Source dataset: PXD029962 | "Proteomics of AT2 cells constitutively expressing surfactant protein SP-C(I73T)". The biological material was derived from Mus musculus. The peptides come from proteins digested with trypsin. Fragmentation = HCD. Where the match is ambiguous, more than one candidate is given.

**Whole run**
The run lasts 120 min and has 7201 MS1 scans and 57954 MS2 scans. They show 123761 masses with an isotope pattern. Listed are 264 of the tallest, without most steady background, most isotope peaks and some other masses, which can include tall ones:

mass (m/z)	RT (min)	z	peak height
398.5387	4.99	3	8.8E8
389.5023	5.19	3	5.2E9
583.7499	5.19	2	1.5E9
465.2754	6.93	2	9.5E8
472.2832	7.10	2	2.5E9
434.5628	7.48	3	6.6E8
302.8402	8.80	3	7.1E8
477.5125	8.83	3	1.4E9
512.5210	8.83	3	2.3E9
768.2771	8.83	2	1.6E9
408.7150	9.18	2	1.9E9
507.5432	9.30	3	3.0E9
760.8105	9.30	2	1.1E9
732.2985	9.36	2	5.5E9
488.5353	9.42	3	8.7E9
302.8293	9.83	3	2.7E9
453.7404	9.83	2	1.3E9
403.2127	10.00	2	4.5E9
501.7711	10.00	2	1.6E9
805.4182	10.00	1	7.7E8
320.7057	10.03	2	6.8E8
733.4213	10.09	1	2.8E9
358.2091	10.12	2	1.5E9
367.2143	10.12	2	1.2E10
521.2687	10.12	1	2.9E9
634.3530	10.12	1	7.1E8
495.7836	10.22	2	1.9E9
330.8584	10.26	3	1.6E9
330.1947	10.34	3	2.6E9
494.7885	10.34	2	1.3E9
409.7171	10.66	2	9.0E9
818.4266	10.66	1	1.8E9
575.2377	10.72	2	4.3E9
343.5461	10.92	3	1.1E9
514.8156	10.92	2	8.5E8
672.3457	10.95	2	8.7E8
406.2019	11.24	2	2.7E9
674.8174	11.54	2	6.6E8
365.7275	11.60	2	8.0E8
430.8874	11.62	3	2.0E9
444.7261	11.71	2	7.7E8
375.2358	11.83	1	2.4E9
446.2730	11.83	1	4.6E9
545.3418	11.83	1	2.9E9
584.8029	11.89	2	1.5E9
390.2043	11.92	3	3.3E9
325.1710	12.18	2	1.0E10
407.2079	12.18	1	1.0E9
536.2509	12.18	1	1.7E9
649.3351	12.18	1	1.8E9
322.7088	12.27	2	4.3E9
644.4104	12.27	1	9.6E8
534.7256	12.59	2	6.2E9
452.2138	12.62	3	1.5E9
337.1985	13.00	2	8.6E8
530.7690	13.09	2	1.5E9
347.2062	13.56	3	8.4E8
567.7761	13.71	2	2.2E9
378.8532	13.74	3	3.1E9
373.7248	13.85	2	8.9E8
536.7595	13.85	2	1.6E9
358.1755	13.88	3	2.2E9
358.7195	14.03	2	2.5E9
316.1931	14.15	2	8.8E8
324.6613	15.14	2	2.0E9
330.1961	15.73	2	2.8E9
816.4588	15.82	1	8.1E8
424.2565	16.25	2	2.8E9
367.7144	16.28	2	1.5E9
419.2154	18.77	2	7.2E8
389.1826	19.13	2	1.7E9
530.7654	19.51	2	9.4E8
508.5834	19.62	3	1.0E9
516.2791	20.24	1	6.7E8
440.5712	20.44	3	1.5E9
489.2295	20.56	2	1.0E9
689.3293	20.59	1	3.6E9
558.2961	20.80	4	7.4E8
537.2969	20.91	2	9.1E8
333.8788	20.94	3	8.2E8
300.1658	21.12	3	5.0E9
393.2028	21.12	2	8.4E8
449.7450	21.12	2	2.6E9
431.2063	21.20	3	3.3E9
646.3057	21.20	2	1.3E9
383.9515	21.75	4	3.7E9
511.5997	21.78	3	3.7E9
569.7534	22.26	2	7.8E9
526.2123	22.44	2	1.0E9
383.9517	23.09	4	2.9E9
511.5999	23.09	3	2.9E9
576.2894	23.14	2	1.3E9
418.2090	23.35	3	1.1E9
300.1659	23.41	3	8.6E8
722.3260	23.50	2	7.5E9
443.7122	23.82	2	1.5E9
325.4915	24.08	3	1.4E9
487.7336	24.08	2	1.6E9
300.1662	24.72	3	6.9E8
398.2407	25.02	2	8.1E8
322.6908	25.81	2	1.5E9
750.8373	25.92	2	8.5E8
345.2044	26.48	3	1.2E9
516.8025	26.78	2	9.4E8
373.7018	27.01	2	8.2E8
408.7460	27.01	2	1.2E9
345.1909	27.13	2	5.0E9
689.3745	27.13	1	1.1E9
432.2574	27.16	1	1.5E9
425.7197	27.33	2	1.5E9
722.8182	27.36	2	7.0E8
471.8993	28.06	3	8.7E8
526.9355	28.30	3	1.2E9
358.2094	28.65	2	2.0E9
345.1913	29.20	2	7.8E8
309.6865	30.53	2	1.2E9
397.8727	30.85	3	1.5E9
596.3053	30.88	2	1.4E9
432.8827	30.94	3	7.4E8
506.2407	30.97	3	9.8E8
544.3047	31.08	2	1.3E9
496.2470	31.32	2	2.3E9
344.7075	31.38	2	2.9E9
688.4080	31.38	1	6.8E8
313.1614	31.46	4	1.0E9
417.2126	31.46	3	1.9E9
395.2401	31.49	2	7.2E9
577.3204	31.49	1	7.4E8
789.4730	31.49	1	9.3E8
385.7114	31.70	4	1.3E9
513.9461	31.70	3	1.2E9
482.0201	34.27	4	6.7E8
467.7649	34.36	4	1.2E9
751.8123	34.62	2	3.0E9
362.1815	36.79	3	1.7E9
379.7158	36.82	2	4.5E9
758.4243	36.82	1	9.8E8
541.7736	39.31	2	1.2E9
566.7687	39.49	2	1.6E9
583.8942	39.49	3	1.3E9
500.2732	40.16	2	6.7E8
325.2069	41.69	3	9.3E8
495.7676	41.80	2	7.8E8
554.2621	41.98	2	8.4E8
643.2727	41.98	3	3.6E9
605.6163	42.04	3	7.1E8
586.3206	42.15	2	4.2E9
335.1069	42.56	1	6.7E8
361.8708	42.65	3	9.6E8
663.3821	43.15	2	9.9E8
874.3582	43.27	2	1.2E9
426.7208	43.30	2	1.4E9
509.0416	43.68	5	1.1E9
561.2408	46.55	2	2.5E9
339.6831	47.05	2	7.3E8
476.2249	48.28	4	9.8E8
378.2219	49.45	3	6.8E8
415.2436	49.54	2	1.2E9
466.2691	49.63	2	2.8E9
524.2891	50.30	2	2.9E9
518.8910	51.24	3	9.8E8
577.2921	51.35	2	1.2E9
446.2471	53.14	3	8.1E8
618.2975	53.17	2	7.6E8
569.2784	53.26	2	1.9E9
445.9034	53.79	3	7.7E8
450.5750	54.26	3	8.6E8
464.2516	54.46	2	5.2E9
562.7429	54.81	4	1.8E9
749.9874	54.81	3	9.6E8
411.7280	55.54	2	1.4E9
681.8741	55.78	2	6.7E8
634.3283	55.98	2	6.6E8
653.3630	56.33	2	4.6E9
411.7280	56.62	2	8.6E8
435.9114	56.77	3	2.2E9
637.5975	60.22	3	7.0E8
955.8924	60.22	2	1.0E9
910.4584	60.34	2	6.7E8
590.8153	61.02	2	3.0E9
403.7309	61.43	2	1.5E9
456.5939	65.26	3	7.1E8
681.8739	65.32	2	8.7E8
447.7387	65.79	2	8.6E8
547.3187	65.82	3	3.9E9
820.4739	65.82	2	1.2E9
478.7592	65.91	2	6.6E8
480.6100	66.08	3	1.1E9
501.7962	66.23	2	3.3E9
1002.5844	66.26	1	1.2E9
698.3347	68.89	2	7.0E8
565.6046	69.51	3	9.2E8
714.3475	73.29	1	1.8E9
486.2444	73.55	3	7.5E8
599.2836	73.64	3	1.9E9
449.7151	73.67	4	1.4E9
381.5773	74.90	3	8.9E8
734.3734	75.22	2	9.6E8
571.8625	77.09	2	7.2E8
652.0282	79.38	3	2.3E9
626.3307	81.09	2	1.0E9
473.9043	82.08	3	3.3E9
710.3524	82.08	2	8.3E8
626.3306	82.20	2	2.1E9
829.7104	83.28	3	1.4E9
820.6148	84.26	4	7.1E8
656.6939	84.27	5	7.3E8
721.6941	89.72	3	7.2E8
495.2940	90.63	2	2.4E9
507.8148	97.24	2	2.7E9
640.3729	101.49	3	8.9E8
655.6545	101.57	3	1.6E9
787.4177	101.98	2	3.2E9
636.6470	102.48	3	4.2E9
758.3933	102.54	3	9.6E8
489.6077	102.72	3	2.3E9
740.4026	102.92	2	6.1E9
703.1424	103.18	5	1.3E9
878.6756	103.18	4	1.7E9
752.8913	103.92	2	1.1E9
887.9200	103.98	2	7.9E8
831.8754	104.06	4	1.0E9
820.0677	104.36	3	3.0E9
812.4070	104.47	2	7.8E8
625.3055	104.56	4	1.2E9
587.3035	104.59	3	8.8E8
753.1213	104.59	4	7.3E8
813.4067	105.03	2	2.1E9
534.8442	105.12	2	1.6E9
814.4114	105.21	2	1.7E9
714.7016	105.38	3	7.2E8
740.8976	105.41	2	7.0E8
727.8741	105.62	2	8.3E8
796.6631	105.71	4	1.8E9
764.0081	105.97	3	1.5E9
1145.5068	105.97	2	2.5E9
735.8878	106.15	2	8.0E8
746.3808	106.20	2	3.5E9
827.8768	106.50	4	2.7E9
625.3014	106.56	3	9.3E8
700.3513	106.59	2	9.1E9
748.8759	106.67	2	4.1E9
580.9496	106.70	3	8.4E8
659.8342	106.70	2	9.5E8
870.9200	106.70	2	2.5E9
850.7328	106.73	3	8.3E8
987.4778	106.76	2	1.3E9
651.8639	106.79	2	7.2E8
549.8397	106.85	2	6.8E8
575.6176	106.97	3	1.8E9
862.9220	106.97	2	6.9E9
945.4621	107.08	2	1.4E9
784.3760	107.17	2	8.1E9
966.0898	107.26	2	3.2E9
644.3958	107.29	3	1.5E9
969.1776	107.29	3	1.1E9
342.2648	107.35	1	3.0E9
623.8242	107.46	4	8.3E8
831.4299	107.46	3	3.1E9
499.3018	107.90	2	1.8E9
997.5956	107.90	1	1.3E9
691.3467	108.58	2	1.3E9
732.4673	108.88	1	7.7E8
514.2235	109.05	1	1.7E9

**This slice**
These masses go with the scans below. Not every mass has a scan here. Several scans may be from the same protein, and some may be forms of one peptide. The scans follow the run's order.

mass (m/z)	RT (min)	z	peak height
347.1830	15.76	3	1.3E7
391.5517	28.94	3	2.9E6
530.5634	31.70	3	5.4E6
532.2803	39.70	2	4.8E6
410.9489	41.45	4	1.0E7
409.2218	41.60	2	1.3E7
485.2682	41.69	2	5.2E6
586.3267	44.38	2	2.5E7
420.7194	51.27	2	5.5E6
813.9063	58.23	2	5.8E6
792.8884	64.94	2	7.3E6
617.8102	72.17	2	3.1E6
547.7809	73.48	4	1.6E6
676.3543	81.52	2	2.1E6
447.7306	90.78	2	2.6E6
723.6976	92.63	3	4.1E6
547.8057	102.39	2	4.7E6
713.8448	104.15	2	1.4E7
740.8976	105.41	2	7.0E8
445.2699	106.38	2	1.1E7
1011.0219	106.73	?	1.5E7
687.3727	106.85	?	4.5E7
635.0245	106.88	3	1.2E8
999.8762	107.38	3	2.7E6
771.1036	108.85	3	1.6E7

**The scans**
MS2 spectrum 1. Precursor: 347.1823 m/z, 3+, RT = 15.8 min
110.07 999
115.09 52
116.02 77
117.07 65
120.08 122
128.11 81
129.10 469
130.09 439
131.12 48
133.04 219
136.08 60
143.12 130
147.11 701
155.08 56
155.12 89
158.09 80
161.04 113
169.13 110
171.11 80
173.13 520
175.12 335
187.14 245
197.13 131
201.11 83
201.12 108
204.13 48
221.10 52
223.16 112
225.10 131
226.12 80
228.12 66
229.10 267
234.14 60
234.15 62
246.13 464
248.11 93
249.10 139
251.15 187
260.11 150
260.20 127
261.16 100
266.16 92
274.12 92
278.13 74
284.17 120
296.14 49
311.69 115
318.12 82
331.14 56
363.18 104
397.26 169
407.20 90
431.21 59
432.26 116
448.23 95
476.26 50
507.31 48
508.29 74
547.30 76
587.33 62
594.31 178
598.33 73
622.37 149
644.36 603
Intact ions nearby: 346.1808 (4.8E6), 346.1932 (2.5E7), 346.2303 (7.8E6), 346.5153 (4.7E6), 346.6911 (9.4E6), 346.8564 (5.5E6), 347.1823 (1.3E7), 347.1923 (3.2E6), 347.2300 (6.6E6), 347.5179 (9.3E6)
Identified fragments: y1 +K at 147.11; y2 +L at 260.20; y3 +H at 397.26; y5 +PQ at 622.37; y5²⁺ at 311.69; b2 +C[+57.0215]L at 274.12; b3 +G at 331.14; y1-H2O at 129.10; y1-NH3 at 130.09; y4-H2O at 507.31; y4-NH3 at 508.29; a1 at 133.04; a2 at 246.13; internal-PQH at 363.18; internal-PQHL at 476.26; imm(H) at 110.07
Putative peptide: C[+57.0215]LGSPQHLK
ID confidence: 0.90
Alternatives: none close
Protein: Phospholipid-transporting ATPase ABCA3 (Abca3, Q8R420) (or a close relative)

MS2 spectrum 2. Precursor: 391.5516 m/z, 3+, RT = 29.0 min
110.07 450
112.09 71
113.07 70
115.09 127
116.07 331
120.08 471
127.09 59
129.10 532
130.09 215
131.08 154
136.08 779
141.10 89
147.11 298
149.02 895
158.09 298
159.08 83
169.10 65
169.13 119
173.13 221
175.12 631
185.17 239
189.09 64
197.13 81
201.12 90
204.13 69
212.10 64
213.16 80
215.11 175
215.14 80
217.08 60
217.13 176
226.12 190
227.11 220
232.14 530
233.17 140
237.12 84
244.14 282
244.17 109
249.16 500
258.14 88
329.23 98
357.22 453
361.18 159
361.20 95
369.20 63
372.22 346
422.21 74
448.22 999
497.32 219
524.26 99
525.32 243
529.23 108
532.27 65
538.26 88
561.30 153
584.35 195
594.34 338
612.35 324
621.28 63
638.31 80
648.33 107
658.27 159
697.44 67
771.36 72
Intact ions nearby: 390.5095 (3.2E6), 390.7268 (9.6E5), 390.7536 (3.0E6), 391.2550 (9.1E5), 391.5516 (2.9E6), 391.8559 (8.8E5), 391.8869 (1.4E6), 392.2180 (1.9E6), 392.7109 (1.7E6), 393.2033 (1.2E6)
Identified fragments: y1 +R at 175.12; y2 +G at 232.14; y3 +E at 361.18; y4 +S at 448.22; y5 +L at 561.30; y6 +S at 648.33; b2 +SR at 244.14; b3 +L at 357.22; b5 +PA at 525.32; b6 +S at 612.35; y1-NH3 at 158.09; y2-NH3 at 215.11; b2-NH3 at 227.11; b6-H2O at 594.34; a3 at 329.23; a5 at 497.32; a6 at 584.35; imm(R-NH3) at 112.09
Putative peptide: SRLPASLSEGR
ID confidence: 0.99
Alternatives: none close
Protein: Mucin-2 (Fcgbp, E9Q9C6)

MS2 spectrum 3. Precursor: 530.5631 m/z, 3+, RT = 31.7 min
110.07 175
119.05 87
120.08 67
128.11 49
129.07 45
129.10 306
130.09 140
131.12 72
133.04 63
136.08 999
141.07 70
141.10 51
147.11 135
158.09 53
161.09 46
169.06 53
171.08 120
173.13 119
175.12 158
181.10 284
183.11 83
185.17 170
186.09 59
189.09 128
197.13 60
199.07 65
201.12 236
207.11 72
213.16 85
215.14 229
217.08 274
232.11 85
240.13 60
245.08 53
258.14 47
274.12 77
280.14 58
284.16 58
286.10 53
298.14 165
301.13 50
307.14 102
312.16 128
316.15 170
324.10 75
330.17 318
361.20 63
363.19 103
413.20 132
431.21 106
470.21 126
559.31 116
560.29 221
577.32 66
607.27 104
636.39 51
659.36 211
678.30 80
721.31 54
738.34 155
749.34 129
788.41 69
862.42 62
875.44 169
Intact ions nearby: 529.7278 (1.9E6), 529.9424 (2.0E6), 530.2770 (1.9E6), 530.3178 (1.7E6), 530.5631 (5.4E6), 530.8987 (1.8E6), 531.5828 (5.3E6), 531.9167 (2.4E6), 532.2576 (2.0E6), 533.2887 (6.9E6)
Identified fragments: y1 +K at 147.11; y2 +C[+57.0215] at 307.14; y3 +Y at 470.21; y4 +H at 607.27; y5 +A at 678.30; y6 +A at 749.34; y7 +L at 862.42; b2 +YC[+57.0215] at 324.10; y1-H2O at 129.10; y1-NH3 at 130.09; internal-AAH at 280.14; internal-SEL-H2O at 312.16; internal-SEL at 330.17; imm(H) at 110.07; imm(C(cam)) at 133.04; imm(Y) at 136.08
Putative peptide: YC[+57.0215]TSSELAAHYC[+57.0215]K
ID confidence: 0.99
Alternatives: none close
Protein: Phospholipid-transporting ATPase ABCA3 (Abca3, Q8R420)

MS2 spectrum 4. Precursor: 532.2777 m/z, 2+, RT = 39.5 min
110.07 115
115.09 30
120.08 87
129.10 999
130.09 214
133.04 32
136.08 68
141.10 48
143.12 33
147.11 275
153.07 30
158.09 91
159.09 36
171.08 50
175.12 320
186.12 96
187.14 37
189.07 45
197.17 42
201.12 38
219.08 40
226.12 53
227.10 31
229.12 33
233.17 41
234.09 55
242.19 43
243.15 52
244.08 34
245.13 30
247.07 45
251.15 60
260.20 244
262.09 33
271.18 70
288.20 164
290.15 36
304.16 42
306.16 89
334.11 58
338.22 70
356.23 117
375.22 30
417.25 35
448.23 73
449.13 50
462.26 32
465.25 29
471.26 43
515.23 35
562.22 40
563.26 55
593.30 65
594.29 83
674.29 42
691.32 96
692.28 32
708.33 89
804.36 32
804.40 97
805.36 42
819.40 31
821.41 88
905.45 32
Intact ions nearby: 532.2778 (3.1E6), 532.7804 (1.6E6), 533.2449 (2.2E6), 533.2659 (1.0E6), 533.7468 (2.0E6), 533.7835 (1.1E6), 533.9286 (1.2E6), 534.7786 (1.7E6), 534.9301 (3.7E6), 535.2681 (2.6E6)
Identified fragments: y1 +K at 147.11; y2 +L at 260.20; y3 +D at 375.22; y4 +S at 462.26; y5 +M at 593.30; y6 +D at 708.33; y7 +L at 821.41; b3 +GGK at 243.15; b4 +L at 356.23; b5 +D at 471.26; b8 +MSD at 804.36; y1-H2O at 129.10; y1-NH3 at 130.09; y2-H2O at 242.19; b3-NH3 at 226.12; b4-H2O at 338.22; internal-DMS at 334.11; internal-DMSD at 449.13
Putative peptide: GGKLDMSDLK
ID confidence: 0.99
Alternatives: none close
Protein: Acyl-CoA desaturase 1 (Scd1, P13516) (or a close relative)

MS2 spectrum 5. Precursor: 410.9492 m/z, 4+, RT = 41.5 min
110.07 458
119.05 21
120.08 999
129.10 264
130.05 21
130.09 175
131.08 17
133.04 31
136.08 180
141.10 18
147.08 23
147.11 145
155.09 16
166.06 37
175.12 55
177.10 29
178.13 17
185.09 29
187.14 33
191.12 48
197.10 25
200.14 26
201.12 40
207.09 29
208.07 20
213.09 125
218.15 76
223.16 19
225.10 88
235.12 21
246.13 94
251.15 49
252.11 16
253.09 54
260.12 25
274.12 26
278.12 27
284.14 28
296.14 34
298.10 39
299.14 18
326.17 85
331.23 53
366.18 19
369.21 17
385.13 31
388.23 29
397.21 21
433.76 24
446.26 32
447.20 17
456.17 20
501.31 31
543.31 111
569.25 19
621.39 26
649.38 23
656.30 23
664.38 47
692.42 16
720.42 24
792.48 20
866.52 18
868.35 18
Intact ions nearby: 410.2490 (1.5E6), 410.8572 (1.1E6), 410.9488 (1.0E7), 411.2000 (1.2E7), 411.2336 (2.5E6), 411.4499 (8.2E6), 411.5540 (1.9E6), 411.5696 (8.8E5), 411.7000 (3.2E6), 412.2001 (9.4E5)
Identified fragments: y1 +K at 147.11; y2 +A at 218.15; y3 +L at 331.23; y4 +D at 446.26; y5 +P at 543.31; y1-H2O at 129.10; y1-NH3 at 130.09; y2-H2O at 200.14; y2-NH3 at 201.12; a2 at 191.12; internal-PD-CO at 185.09; internal-SH-CO at 197.10; internal-SH-H2O at 207.09; internal-PD at 213.09; internal-SH at 225.10; internal-HP at 235.12; internal-C[+57.0215]L-CO at 246.13; internal-NH at 252.11; internal-C[+57.0215]L at 274.12; internal-ASH-H2O at 278.12; internal-ASH at 296.14; internal-HC[+57.0215] at 298.10; internal-PDL at 326.17; internal-SHC[+57.0215] at 385.13; internal-PDLA at 397.21; internal-ASHC[+57.0215] at 456.17; imm(H) at 110.07; imm(F) at 120.08; imm(C(cam)) at 133.04
Putative peptide: FASHC[+57.0215]LMNHPDLAK
ID confidence: 0.90
Alternatives: none close
Protein: Sister chromatid cohesion protein PDS5 homolog B (Pds5b, Q4VA53) (or a close relative)

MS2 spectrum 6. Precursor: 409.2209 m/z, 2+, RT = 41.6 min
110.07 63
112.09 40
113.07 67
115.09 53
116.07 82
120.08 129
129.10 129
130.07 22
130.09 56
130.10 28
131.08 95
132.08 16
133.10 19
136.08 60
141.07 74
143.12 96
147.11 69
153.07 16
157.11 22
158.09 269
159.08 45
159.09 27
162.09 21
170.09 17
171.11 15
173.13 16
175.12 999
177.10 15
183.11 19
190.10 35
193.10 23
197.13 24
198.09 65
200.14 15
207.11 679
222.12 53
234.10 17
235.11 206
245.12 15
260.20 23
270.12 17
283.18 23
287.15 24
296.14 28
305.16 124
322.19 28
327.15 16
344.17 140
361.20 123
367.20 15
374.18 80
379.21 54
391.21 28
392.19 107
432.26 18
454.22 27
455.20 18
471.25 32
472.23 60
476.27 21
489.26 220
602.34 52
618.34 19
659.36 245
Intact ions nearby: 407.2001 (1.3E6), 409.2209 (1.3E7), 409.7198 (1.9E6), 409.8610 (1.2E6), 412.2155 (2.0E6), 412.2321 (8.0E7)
Identified fragments: y1 +R at 175.12; y2 +W at 361.20; y3 +Q at 489.26; y4 +I at 602.34; y5 +G at 659.36; b2 +GT at 159.08; y1-H2O at 157.11; y1-NH3 at 158.09; y2-NH3 at 344.17; y3-H2O at 471.25; y3-NH3 at 472.23; b2-H2O at 141.07; b3-H2O at 198.09; a2 at 131.08; internal-GI-CO at 143.12; internal-GI at 171.11; imm(R-NH3) at 112.09; imm(W) at 159.09
Putative peptide: GTGIQWR
ID confidence: 0.90
Alternatives: none close
Protein: Phospholipid-transporting ATPase ABCA3 (Abca3, Q8R420) (or a close relative)

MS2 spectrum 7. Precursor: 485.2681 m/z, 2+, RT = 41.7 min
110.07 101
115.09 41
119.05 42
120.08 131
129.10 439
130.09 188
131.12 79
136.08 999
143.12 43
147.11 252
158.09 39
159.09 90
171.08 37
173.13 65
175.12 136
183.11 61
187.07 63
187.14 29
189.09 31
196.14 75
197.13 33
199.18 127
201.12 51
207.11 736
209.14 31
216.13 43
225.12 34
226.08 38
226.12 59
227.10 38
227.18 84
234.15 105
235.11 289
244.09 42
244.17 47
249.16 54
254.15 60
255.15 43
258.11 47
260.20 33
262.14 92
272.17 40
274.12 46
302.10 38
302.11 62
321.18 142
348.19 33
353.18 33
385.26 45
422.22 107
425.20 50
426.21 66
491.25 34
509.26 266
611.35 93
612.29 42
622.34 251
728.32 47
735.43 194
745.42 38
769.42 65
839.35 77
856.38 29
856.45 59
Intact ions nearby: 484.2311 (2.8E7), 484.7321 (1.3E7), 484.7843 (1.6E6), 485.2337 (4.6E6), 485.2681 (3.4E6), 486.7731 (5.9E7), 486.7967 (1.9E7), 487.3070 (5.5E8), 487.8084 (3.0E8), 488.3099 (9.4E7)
Identified fragments: y1 +K at 147.11; y2 +S at 234.15; y3 +S at 321.18; y4 +T at 422.22; y5 +S at 509.26; y6 +L at 622.34; y7 +L at 735.43; b2 +AY at 235.11; b3 +L at 348.19; y1-H2O at 129.10; y1-NH3 at 130.09; y2-H2O at 216.13; y5-H2O at 491.25; a2 at 207.11; internal-ST-H2O at 171.08; internal-LS-CO at 173.13; internal-LS-H2O at 183.11; internal-ST at 189.09; internal-LL-CO at 199.18; internal-LS at 201.12; internal-LL at 227.18; imm(Y) at 136.08
Putative peptide: AYLLSTSSK
ID confidence: 0.99
Alternatives: none close
Protein: Radial spoke head protein 4 homolog A (Rsph4a, Q8BYM7)

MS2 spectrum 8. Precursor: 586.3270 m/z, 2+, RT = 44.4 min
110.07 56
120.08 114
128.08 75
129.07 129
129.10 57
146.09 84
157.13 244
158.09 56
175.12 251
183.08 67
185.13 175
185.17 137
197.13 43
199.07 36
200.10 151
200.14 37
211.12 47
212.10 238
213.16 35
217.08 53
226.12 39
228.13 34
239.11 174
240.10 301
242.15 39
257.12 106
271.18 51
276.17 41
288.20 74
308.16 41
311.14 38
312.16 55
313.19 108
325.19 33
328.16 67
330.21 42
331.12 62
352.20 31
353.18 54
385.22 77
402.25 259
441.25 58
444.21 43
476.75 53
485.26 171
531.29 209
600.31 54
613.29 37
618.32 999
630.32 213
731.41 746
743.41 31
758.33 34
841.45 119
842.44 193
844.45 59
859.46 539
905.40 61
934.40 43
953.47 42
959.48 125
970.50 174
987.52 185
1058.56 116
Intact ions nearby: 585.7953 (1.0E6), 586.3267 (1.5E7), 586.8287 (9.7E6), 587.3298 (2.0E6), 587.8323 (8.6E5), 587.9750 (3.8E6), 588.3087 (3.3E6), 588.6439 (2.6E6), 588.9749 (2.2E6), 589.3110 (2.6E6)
Identified fragments: y1 +R at 175.12; y2 +L at 288.20; y3 +N at 402.25; y4 +E at 531.29; y5 +S at 618.32; y6 +L at 731.41; y7 +Q at 859.46; y8 +Q at 987.52; y9 +A at 1058.56; b2 +LA at 185.13; b3 +Q at 313.19; b4 +Q at 441.25; y1-NH3 at 158.09; y2-NH3 at 271.18; y3-NH3 at 385.22; y5-H2O at 600.31; y7-H2O at 841.45; y7-NH3 at 842.44; y8-NH3 at 970.50; y8-H2O²⁺ at 485.26; a2 at 157.13; internal-SE-H2O at 199.07; internal-AQ at 200.10; internal-NL-CO at 200.14; internal-SE at 217.08; internal-NL at 228.13; internal-QL at 242.15; internal-QQ at 257.12; internal-AQQ at 328.16; internal-SEN at 331.12; internal-LSEN at 444.21
Putative peptide: LAQQLSENLR
ID confidence: 0.99
Alternatives: none close
Protein: Phospholipid-transporting ATPase ABCA3 (Abca3, Q8R420)

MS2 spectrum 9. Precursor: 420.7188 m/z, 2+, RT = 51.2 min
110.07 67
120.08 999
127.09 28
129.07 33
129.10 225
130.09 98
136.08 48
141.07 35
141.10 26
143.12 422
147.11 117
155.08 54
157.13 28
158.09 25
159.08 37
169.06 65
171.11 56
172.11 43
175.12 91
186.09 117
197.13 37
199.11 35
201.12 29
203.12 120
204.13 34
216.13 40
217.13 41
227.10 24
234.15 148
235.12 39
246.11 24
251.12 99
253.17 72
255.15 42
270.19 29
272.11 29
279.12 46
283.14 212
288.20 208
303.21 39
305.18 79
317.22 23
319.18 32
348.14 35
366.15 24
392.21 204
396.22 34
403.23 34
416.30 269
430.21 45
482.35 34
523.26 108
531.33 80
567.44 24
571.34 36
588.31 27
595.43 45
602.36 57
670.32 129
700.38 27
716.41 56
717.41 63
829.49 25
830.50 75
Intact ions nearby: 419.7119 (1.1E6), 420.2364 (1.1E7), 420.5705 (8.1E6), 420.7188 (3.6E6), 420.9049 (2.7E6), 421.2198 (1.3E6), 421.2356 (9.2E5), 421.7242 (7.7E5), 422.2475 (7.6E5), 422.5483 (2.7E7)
Identified fragments: y1 +K at 147.11; y2 +S at 234.15; y3 +A at 305.18; y4 +S at 392.21; y5 +M at 523.26; y6 +F at 670.32; b2 +GL at 171.11; y1-H2O at 129.10; y1-NH3 at 130.09; y2-H2O at 216.13; a2 at 143.12; internal-SA-H2O at 141.07; internal-SA at 159.08; internal-SAS at 246.11; internal-FM-CO at 251.12; internal-FM at 279.12; internal-FMS-H2O at 348.14; internal-FMS at 366.15; imm(F) at 120.08
Putative peptide: GLFMSASK
ID confidence: 0.99
Alternatives: none close
Protein: SEC14-like protein 4 (Sec14l4, Q8R0F9)
Probably co-isolated: FPGQLNADLRK, charge 3, m/z 420.24; its peaks: y2 at 303.21; y3 at 416.30; b4 at 430.21; y4 at 531.33; y5 at 602.36; y6 at 716.41; y7 at 829.49

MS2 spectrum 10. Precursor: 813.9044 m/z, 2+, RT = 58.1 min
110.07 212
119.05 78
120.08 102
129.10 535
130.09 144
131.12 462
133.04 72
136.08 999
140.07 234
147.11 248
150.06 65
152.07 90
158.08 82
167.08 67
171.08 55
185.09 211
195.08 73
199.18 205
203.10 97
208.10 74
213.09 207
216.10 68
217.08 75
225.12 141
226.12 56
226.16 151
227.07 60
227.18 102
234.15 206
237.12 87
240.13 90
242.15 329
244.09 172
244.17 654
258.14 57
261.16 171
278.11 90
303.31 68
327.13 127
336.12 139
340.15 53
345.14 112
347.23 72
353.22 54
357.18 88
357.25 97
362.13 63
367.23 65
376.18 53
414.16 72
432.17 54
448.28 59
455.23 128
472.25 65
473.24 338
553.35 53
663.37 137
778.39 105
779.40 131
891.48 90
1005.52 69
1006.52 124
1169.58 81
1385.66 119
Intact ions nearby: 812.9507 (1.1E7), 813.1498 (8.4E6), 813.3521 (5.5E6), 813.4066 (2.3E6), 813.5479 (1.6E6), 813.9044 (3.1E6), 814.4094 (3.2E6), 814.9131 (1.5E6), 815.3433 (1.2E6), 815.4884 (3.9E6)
Identified fragments: y1 +K at 147.11; y2 +S at 234.15; y3 +I at 347.23; y4 +T at 448.28; y6 +TN at 663.37; y7 +D at 778.39; y8 +L at 891.48; b2 +LQ at 242.15; b3 +D at 357.18; y1-H2O at 129.10; y1-NH3 at 130.09; b2-NH3 at 225.12; b3-NH3 at 340.15; internal-QDT-H2O at 327.13; internal-QDT at 345.14; internal-DTNT at 432.17; imm(Y) at 136.08
Putative peptide: LQDTYN[+0.9840]LDTNTISK
ID confidence: 0.80
Alternatives: LQDTYNLDTNTISK at M+1 - 0.05
Protein: Prolyl 4-hydroxylase subunit alpha-1 (P4ha1, Q60715)

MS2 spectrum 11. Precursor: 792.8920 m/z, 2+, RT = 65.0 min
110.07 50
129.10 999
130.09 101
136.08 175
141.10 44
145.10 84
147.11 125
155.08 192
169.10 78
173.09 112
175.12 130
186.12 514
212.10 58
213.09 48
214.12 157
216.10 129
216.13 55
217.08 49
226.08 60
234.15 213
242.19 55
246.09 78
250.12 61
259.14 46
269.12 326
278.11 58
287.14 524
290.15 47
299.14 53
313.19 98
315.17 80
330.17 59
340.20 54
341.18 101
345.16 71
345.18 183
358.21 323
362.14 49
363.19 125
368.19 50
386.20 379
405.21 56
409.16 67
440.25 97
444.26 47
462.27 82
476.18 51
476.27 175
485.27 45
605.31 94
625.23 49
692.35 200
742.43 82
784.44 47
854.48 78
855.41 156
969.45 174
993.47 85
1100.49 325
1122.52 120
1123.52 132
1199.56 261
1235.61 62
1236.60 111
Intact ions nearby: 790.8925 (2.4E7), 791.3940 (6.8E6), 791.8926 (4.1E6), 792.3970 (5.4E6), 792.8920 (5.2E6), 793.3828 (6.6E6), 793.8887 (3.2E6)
Identified fragments: y1 +K at 147.11; y2 +S at 234.15; y3 +E at 363.19; y4 +I at 476.27; y5 +E at 605.31; y6 +S at 692.35; y7 +Y at 855.41; y8 +N at 969.45; y9 +M at 1100.49; y10 +V at 1199.56; b2 +AT at 173.09; b3 +N at 287.14; b4 +V at 386.20; b5 +V at 485.27; y1-H2O at 129.10; y1-NH3 at 130.09; y2-H2O at 216.13; y3-H2O at 345.18; b2-H2O at 155.08; b3-H2O at 269.12; b4-H2O at 368.19; a2 at 145.10; a3 at 259.14; a4 at 358.21; internal-NV-CO at 186.12; internal-NV at 214.12; internal-TN at 216.10; internal-SE at 217.08; internal-MN at 246.09; internal-NY-CO at 250.12; internal-NY at 278.11; internal-NVV at 313.19; internal-TNV at 315.17; internal-SEI at 330.17; internal-VMN at 345.16; internal-MNY at 409.16; imm(Y) at 136.08
Putative peptide: ATNVVMNYSEIESK
ID confidence: 0.90
Alternatives: none close
Protein: a variant or close relative of Clathrin interactor 1 (Clint1, Q99KN9)

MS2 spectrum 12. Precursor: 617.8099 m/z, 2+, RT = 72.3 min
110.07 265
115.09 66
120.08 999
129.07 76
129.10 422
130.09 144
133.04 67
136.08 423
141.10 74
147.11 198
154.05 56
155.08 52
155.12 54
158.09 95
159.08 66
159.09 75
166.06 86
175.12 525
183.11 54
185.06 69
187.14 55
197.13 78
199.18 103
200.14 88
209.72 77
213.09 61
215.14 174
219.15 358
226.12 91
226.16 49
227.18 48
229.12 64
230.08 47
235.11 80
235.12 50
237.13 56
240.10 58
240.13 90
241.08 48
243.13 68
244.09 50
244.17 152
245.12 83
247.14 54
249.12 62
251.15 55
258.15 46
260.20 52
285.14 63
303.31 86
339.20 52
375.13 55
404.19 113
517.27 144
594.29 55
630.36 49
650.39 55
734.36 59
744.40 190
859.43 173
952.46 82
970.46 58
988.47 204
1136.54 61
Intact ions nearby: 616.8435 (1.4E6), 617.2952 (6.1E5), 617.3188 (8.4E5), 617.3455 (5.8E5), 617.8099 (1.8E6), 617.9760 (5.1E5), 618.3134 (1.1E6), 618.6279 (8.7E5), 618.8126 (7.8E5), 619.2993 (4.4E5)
Identified fragments: y1 +R at 175.12; y3 +ND at 404.19; y4 +L at 517.27; y5 +L at 630.36; y6 +N at 744.40; y7 +D at 859.43; y8 +E at 988.47; b2 +VF at 247.14; y1-NH3 at 158.09; y8-H2O at 970.46; a2 at 219.15; imm(F) at 120.08
Putative peptide: VFEDNLLNDR
ID confidence: 0.99
Alternatives: none close
Protein: Tubulin-specific chaperone D (Tbcd, Q8BYA0)

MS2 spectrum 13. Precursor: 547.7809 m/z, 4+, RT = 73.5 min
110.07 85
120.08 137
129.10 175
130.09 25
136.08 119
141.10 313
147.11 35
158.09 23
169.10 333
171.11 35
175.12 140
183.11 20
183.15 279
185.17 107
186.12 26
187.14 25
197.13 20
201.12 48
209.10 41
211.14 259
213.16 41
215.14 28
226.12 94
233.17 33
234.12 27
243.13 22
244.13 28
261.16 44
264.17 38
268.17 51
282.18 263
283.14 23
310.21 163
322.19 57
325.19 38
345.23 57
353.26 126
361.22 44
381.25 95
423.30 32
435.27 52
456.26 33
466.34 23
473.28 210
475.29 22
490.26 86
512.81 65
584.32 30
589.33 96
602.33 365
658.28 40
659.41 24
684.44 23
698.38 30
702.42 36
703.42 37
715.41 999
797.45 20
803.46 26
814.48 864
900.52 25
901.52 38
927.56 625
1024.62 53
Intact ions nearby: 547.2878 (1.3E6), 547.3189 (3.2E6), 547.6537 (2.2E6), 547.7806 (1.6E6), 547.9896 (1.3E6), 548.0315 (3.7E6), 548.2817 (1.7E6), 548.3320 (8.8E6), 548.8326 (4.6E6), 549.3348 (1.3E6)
Identified fragments: y1 +K at 147.11; y2 +N at 261.16; y4 +TL at 475.29; y6 +LA at 659.41; b1 +[+57.0215]-K at 186.12; b11²⁺ at 658.28; y1-H2O at 129.10; y1-NH3 at 130.09; y2-NH3 at 244.13; b2-NH3 at 268.17; imm(H) at 110.07
Putative peptide: [+57.0215]-KVC[+57.0215]IDSEHSSDTLLATLNK
ID confidence: 0.25
Alternatives: K[+57.0215]VC[+57.0215]IDSEHSSDTLLATLNK - 0.10
Protein: Copper transport protein ATOX1 (Atox1, O08997), if the peptide is right

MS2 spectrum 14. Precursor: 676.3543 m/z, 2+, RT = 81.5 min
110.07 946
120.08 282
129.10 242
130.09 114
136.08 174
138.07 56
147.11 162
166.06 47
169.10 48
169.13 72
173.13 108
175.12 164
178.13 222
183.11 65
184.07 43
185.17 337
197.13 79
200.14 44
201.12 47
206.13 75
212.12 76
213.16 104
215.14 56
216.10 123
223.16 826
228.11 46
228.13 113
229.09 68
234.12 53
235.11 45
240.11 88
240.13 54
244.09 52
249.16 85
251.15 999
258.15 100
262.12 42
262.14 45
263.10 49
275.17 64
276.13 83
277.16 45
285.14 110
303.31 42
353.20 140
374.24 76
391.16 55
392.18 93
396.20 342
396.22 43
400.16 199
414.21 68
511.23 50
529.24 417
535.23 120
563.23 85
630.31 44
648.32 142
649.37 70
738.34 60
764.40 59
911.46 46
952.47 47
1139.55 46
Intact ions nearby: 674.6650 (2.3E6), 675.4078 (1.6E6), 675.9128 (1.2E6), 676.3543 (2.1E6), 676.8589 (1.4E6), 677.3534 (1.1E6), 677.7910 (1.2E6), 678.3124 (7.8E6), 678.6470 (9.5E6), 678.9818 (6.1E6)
Identified fragments: y1 +K at 147.11; y2 +Q at 275.17; y3 +V at 374.24; y5 +FQ at 649.37; y6 +D at 764.40; y7 +F at 911.46; y9 +NN at 1139.55; b2 +VL at 213.16; y1-H2O at 129.10; y1-NH3 at 130.09; y2-NH3 at 258.15; a2 at 185.17; imm(F) at 120.08
Putative peptide: VLNNFDFQVQK
ID confidence: 0.99
Alternatives: none close
Protein: Cilia- and flagella-associated protein 57 (Cfap57, Q9D180)

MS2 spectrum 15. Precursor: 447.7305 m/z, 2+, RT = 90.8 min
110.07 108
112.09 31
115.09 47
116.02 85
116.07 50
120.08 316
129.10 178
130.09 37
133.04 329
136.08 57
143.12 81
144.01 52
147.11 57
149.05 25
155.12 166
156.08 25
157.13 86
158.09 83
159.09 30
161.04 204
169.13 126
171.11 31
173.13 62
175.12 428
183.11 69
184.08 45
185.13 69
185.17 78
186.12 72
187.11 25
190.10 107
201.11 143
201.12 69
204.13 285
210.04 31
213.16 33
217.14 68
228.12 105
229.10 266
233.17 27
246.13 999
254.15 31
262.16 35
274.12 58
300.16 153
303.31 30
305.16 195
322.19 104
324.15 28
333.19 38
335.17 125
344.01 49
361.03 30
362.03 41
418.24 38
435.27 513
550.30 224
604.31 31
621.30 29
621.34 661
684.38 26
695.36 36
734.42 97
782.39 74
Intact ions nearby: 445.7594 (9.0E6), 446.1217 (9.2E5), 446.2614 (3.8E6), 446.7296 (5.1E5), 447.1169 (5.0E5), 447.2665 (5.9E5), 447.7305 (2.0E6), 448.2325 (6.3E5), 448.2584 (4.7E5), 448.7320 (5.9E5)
Identified fragments: y1 +R at 175.12; y2 +F at 322.19; y3 +I at 435.27; y4 +D at 550.30; y5 +A at 621.34; y6 +L at 734.42; b2 +C[+57.0215]L at 274.12; y1-NH3 at 158.09; y2-NH3 at 305.16; y3-NH3 at 418.24; y5-NH3 at 604.31; a1 at 133.04; a2 at 246.13; internal-LA-CO at 157.13; internal-LA at 185.13; internal-LAD at 300.16; imm(R-NH3) at 112.09; imm(F) at 120.08
Putative peptide: C[+57.0215]LADIFR
ID confidence: 0.65
Alternatives: IC[+57.0215]ADLFR - 0.30
Protein: Sister chromatid cohesion protein PDS5 homolog B (Pds5b, Q4VA53) (or a close relative), if the peptide is right

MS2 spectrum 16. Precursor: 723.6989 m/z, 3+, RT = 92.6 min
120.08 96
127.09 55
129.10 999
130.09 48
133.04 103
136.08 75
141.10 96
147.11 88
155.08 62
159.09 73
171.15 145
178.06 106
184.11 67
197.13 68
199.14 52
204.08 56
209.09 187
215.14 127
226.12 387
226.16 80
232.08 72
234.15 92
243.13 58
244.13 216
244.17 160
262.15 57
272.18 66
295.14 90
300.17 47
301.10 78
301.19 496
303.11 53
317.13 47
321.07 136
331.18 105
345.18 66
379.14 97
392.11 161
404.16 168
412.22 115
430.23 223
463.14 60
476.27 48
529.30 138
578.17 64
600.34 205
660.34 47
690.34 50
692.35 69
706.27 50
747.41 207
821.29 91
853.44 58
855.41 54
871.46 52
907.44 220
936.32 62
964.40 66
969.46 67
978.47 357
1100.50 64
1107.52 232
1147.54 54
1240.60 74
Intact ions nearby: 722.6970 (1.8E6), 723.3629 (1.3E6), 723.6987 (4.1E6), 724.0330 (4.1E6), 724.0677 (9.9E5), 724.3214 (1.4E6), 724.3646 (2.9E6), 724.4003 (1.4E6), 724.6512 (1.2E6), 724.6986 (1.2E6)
Relative to scan 11, the neutral mass is about 584.31 Da heavier. Recurring here: that scan's y1, y2, y4, y6, y7, y8 and y9. Moved by the same mass: scan 11's b3 to 871.46 (b8 here).
Identified fragments: y1 +K at 147.11; y2 +S at 234.15; y4 +IE at 476.27; y6 +SE at 692.35; y7 +Y at 855.41; y8 +N at 969.46; y9 +M at 1100.50; b2 +EL at 243.13; b8 at 871.46; y1-H2O at 129.10; y1-NH3 at 130.09; y3-H2O at 345.18; b8-H2O at 853.44; a2 at 215.14; imm(Y) at 136.08
Putative peptide: ELVDKATNVVMNYSEIESK
ID confidence: 0.90
Alternatives: none close
Protein: a variant or close relative of Clathrin interactor 1 (Clint1, Q99KN9)

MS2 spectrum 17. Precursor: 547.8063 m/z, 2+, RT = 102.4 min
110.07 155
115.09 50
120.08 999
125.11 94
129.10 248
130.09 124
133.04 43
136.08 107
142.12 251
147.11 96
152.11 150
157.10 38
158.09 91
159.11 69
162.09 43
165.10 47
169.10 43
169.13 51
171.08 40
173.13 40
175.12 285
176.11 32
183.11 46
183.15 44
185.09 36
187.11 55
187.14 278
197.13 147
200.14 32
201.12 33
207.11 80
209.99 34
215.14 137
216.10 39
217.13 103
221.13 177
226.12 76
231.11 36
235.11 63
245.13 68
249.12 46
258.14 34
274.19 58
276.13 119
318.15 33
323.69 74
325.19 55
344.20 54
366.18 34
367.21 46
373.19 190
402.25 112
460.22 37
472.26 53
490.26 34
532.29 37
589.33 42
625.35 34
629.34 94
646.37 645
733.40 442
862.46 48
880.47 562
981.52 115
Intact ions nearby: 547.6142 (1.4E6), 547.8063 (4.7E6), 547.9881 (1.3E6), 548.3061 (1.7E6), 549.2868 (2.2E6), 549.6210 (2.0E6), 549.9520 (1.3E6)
Identified fragments: y1 +R at 175.12; y2 +V at 274.19; y3 +Q at 402.25; y5 +PF at 646.37; y5²⁺ at 323.69; y6 +S at 733.40; y7 +F at 880.47; y8 +T at 981.52; b2 +LT at 215.14; y1-NH3 at 158.09; y4-NH3 at 532.29; y5-NH3 at 629.34; y7-H2O at 862.46; b2-H2O at 197.13; b3-H2O at 344.20; a2 at 187.14; internal-SP-CO at 157.10; internal-SP at 185.09; internal-FS-CO at 207.11; internal-PF-CO at 217.13; internal-TF-CO at 221.13; internal-TF-H2O at 231.11; internal-FS at 235.11; internal-PF at 245.13; internal-TF at 249.12; internal-FQ at 276.13; internal-PFQ at 373.19; internal-SPFQ at 460.22; internal-PFQV at 472.26; imm(F) at 120.08
Putative peptide: LTFSPFQVR
ID confidence: 0.99
Alternatives: none close
Protein: Alpha-mannosidase 2C1 (Man2c1, Q91W89)

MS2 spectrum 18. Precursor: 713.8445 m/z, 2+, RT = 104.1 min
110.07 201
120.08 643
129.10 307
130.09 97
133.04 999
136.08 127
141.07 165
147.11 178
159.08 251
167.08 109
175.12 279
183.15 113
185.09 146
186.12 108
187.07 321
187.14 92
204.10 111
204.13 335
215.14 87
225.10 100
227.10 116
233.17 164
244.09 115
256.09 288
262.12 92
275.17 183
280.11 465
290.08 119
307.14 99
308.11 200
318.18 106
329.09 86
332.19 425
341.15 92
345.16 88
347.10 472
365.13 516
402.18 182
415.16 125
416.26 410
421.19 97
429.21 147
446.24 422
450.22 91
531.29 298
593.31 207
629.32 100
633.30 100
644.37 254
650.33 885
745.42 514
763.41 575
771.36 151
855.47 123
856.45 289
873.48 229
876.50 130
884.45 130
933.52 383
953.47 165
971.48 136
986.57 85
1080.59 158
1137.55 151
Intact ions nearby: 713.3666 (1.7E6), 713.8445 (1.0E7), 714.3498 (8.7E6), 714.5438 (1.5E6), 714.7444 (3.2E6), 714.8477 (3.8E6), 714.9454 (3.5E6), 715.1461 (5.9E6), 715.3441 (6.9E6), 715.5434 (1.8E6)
Identified fragments: y1 +K at 147.11; y2 +G at 204.13; y3 +A at 275.17; y4 +G at 332.19; y5 +N at 446.24; y6 +F at 593.31; y7 +G at 650.33; y8 +L at 763.41; y9 +L at 876.50; y10 +G at 933.52; y11 +F at 1080.59; b2 +GE at 187.07; b3 +C[+57.0215] at 347.10; y1-H2O at 129.10; y1-NH3 at 130.09; y2-H2O at 186.12; y5-NH3 at 429.21; y7-NH3 at 633.30; b3-H2O at 329.09; a2 at 159.08; internal-FN at 262.12; internal-C[+57.0215]F-CO at 280.11; internal-EC[+57.0215] at 290.08; internal-C[+57.0215]F at 308.11; internal-FGL at 318.18; internal-C[+57.0215]FG at 365.13; imm(F) at 120.08; imm(C(cam)) at 133.04
Putative peptide: GEC[+57.0215]FGLLGFNGAGK
ID confidence: 0.99
Alternatives: none close
Protein: Phospholipid-transporting ATPase ABCA3 (Abca3, Q8R420)
Probably co-isolated: IFC[+57.0215]VHGGLSPSIQTLDQIR, charge 3, m/z 714.38; its peaks: y1 at 175.12; y3 at 416.26; b3 at 421.19; y4 at 531.29; y5 at 644.37; y6 at 745.42; b7 at 771.36; y7 at 873.48; b8 at 884.45; b9 at 971.48; y8 at 986.57

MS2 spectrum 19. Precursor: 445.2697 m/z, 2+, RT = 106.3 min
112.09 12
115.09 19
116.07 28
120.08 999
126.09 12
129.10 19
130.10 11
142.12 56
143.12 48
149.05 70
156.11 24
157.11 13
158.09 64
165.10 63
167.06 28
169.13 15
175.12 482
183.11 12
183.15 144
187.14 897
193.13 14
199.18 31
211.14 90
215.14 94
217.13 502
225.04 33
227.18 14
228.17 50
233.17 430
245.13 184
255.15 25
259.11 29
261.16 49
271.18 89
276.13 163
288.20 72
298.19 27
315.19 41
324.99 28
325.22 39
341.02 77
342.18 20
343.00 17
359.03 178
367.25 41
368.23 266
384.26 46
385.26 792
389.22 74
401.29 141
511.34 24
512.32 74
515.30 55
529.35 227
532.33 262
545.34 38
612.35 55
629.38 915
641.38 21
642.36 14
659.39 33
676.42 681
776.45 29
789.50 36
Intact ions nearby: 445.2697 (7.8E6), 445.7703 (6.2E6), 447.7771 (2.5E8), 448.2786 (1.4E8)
Identified fragments: y1 +R at 175.12; y2 +I at 288.20; y3 +P at 385.26; y4 +F at 532.33; y5 +P at 629.38; y5²⁺ at 315.19; y6 +F at 776.45; b2 +IF at 261.16; y1-H2O at 157.11; y1-NH3 at 158.09; y2-NH3 at 271.18; y3-H2O at 367.25; y3-NH3 at 368.23; y4-NH3 at 515.30; y5-NH3 at 612.35; a2 at 233.17; internal-PI-CO at 183.15; internal-PI at 211.14; internal-FP-CO at 217.13; internal-FP at 245.13; internal-PFP at 342.18; imm(R-NH3) at 112.09; imm(F) at 120.08
Putative peptide: IFPFPIR
ID confidence: 0.99
Alternatives: none close
Protein: C-X-C motif chemokine 15 (Cxcl15, Q9WVL7)

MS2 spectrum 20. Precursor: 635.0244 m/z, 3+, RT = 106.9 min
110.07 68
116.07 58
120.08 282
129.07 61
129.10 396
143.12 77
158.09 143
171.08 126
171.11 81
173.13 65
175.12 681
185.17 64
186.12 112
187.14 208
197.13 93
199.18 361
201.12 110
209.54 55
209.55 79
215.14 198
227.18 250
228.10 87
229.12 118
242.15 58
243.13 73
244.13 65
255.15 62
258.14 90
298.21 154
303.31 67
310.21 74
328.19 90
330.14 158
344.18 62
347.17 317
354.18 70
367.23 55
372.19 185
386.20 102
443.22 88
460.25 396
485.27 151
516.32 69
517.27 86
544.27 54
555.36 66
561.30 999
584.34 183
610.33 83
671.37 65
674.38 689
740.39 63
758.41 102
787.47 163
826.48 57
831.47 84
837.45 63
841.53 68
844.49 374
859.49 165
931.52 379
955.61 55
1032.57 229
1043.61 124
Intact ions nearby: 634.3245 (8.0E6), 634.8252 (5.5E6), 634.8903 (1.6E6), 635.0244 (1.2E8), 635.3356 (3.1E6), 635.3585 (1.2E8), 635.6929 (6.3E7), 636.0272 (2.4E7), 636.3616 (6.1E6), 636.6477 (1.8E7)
Identified fragments: y1 +R at 175.12; y3 +GD at 347.17; y4 +I at 460.25; y5 +T at 561.30; y6 +L at 674.38; y7 +L at 787.47; y8 +G at 844.49; y9 +S at 931.52; y10 +T at 1032.57; b2 +AG at 129.07; b4 +KD at 372.19; b5 +L at 485.27; b6 +V at 584.34; b7 +S at 671.37; b8 +S at 758.41; y1-NH3 at 158.09; y3-NH3 at 330.14; y4-NH3 at 443.22; y5-NH3 at 544.27; y8-H2O at 826.48; b4-H2O at 354.18; b8-H2O at 740.39; internal-GL-CO at 143.12; internal-GL at 171.11; internal-SL-CO at 173.13; internal-GK at 186.12; internal-LT-CO at 187.14; internal-LT-H2O at 197.13; internal-LL-CO at 199.18; internal-SL at 201.12; internal-LT at 215.14; internal-LL at 227.18; internal-DL at 229.12; internal-KD at 244.13; internal-SGL at 258.14; internal-DLV at 328.19
Putative peptide: AGKDLVSSLTSGLLTIGDR
ID confidence: 0.99
Alternatives: none close
Protein: ATP-citrate synthase (Acly, Q91V92)

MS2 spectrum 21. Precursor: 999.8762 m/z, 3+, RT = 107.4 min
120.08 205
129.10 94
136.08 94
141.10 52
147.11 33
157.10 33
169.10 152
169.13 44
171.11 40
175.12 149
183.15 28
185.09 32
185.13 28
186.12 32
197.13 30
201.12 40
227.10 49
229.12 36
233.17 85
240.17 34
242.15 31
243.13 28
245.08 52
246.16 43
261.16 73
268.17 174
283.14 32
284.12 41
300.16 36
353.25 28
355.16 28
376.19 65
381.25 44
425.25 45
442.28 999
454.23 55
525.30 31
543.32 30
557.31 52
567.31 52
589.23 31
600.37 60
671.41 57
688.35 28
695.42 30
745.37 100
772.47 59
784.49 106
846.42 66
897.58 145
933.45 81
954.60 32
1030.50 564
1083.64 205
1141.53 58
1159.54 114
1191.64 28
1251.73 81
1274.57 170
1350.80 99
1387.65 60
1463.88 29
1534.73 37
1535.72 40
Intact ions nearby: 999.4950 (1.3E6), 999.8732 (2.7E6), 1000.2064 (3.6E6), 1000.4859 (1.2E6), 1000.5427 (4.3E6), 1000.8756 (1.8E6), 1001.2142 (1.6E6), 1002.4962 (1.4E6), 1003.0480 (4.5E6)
Identified fragments: y1 +R at 175.12; y2 +A at 246.16; y4 +PV at 442.28; y5 +D at 557.31; y6 +M at 688.35; y7 +G at 745.37; y8 +T at 846.42; y9 +S at 933.45; y10 +P at 1030.50; y11 +E at 1159.54; y12 +D at 1274.57; y13 +L at 1387.65; y14 +F at 1534.73; b6 at 600.37; b7 +A at 671.41; b8 +L at 784.49; b9 +I at 897.58; b10 +G at 954.60; b11 +E at 1083.64; b13 +PA at 1251.73; b14 +V at 1350.80; b15 +I at 1463.88; y4-NH3 at 425.25; y11-H2O at 1141.53; internal-PA-CO at 141.10; internal-PS-CO at 157.10; internal-PA at 169.10; internal-PV-CO at 169.13; internal-GI at 171.11; internal-PS at 185.09; internal-IA at 185.13; internal-PV at 197.13; internal-LS at 201.12; internal-EP at 227.10; internal-LD at 229.12; internal-IF-CO at 233.17; internal-GIA at 242.15; internal-DE at 245.08; internal-IF at 261.16; internal-PAV at 268.17; internal-GEP at 284.12; internal-IGE at 300.16; internal-GEPA at 355.16; internal-FLD at 376.19; internal-PAVI at 381.25; internal-PSTGMD at 589.23; imm(F) at 120.08; y14 M+1 at 1535.72
Putative peptide: KLSTGIALIGEPAVIFLDEPSTGMDPVAR
ID confidence: 0.99
Alternatives: none close
Protein: Phospholipid-transporting ATPase ABCA3 (Abca3, Q8R420)

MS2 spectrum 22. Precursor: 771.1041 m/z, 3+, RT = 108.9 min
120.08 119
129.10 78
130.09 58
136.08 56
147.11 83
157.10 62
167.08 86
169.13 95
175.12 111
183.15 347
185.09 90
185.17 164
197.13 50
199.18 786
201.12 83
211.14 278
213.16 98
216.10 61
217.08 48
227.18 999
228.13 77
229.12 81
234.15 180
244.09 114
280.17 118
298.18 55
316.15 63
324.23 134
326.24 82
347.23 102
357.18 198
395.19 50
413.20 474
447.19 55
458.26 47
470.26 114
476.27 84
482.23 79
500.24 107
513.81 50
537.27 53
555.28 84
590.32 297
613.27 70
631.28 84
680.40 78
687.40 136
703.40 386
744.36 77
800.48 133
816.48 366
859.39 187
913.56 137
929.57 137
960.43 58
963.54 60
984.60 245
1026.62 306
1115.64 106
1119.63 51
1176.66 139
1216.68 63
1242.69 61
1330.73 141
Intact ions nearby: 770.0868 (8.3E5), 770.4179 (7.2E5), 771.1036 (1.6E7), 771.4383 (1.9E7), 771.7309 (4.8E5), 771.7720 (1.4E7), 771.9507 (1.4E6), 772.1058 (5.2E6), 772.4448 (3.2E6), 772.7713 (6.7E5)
Identified fragments: y1 +K at 147.11; y2 +S at 234.15; y3 +L at 347.23; y4 +E at 476.27; y5 +N at 590.32; y6 +I at 703.40; y7 +I at 816.48; y8 +L at 929.57; y9 +P at 1026.62; y9²⁺ at 513.81; y11 +DT at 1242.69; b2 +IL at 227.18; b3 +V at 326.24; y1-H2O at 129.10; y1-NH3 at 130.09; y4-H2O at 458.26; a2 at 199.18; internal-PS-CO at 157.10; internal-PS-H2O at 167.08; internal-VP-CO at 169.13; internal-PL-CO at 183.15; internal-PS at 185.09; internal-LV-CO at 185.17; internal-VP at 197.13; internal-SL at 201.12; internal-PL at 211.14; internal-LV at 213.16; internal-NE-CO at 216.10; internal-DT at 217.08; internal-IN at 228.13; internal-LD at 229.12; internal-NE at 244.09; internal-PSL-H2O at 280.17; internal-PSL at 298.18; internal-SLD at 316.15; internal-PLI at 324.23; internal-INE at 357.18; internal-PSLD at 413.20; internal-LDSM at 447.19; internal-IINE at 470.26; internal-PSLDS at 500.24; internal-PSLDSM at 631.28; internal-PLIINE at 680.40
Putative peptide: ILVPSLDSMLDTPLIINELSK
ID confidence: 0.99
Alternatives: none close
Protein: Phospholipid-transporting ATPase ABCA3 (Abca3, Q8R420)

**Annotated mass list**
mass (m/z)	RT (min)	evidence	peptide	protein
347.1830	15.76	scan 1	C[+57.0215]LGSPQHLK	Abca3 (or a close relative)
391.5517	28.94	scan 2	SRLPASLSEGR	Fcgbp
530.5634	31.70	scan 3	YC[+57.0215]TSSELAAHYC[+57.0215]K	Abca3
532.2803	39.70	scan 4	GGKLDMSDLK	Scd1 (or a close relative)
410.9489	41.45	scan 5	FASHC[+57.0215]LMNHPDLAK	Pds5b (or a close relative)
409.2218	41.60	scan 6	GTGIQWR	Abca3 (or a close relative)
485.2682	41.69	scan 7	AYLLSTSSK	Rsph4a
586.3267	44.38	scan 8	LAQQLSENLR	Abca3
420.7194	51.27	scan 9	GLFMSASK	Sec14l4
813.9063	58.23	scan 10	LQDTYN[+0.9840]LDTNTISK (uncertain)	P4ha1
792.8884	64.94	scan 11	ATNVVMNYSEIESK	a variant or close relative of Clint1
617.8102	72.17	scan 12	VFEDNLLNDR	Tbcd
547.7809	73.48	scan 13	[+57.0215]-KVC[+57.0215]IDSEHSSDTLLATLNK (only a guess)	Atox1, if the peptide is right
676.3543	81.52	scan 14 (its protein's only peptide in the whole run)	VLNNFDFQVQK	Cfap57 (rests on one peptide)
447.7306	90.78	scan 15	C[+57.0215]LADIFR (uncertain)	Pds5b (or a close relative), if the peptide is right
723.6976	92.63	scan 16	ELVDKATNVVMNYSEIESK	a variant or close relative of Clint1
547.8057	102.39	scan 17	LTFSPFQVR	Man2c1
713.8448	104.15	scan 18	GEC[+57.0215]FGLLGFNGAGK	Abca3
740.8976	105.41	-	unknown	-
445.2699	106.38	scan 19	IFPFPIR	Cxcl15
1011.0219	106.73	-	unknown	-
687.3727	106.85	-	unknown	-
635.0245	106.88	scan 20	AGKDLVSSLTSGLLTIGDR	Acly
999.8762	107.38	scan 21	KLSTGIALIGEPAVIFLDEPSTGMDPVAR	Abca3
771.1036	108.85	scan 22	ILVPSLDSMLDTPLIINELSK	Abca3

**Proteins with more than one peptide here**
- Scans 1, 3, 6, 8, 18, 21 and 22: 7 peptides of Phospholipid-transporting ATPase ABCA3 (Abca3, Q8R420). These scans cover residues 429-435, 978-987, 1273-1285, 1368-1388, 1409-1422, 1522-1550 and 1594-1602 of its 1704 residues. 2 of the peptides could also come from a close relative.
- Scans 11 and 16: 2 peptides of Clathrin interactor 1 (Clint1, Q99KN9) or of its close relatives.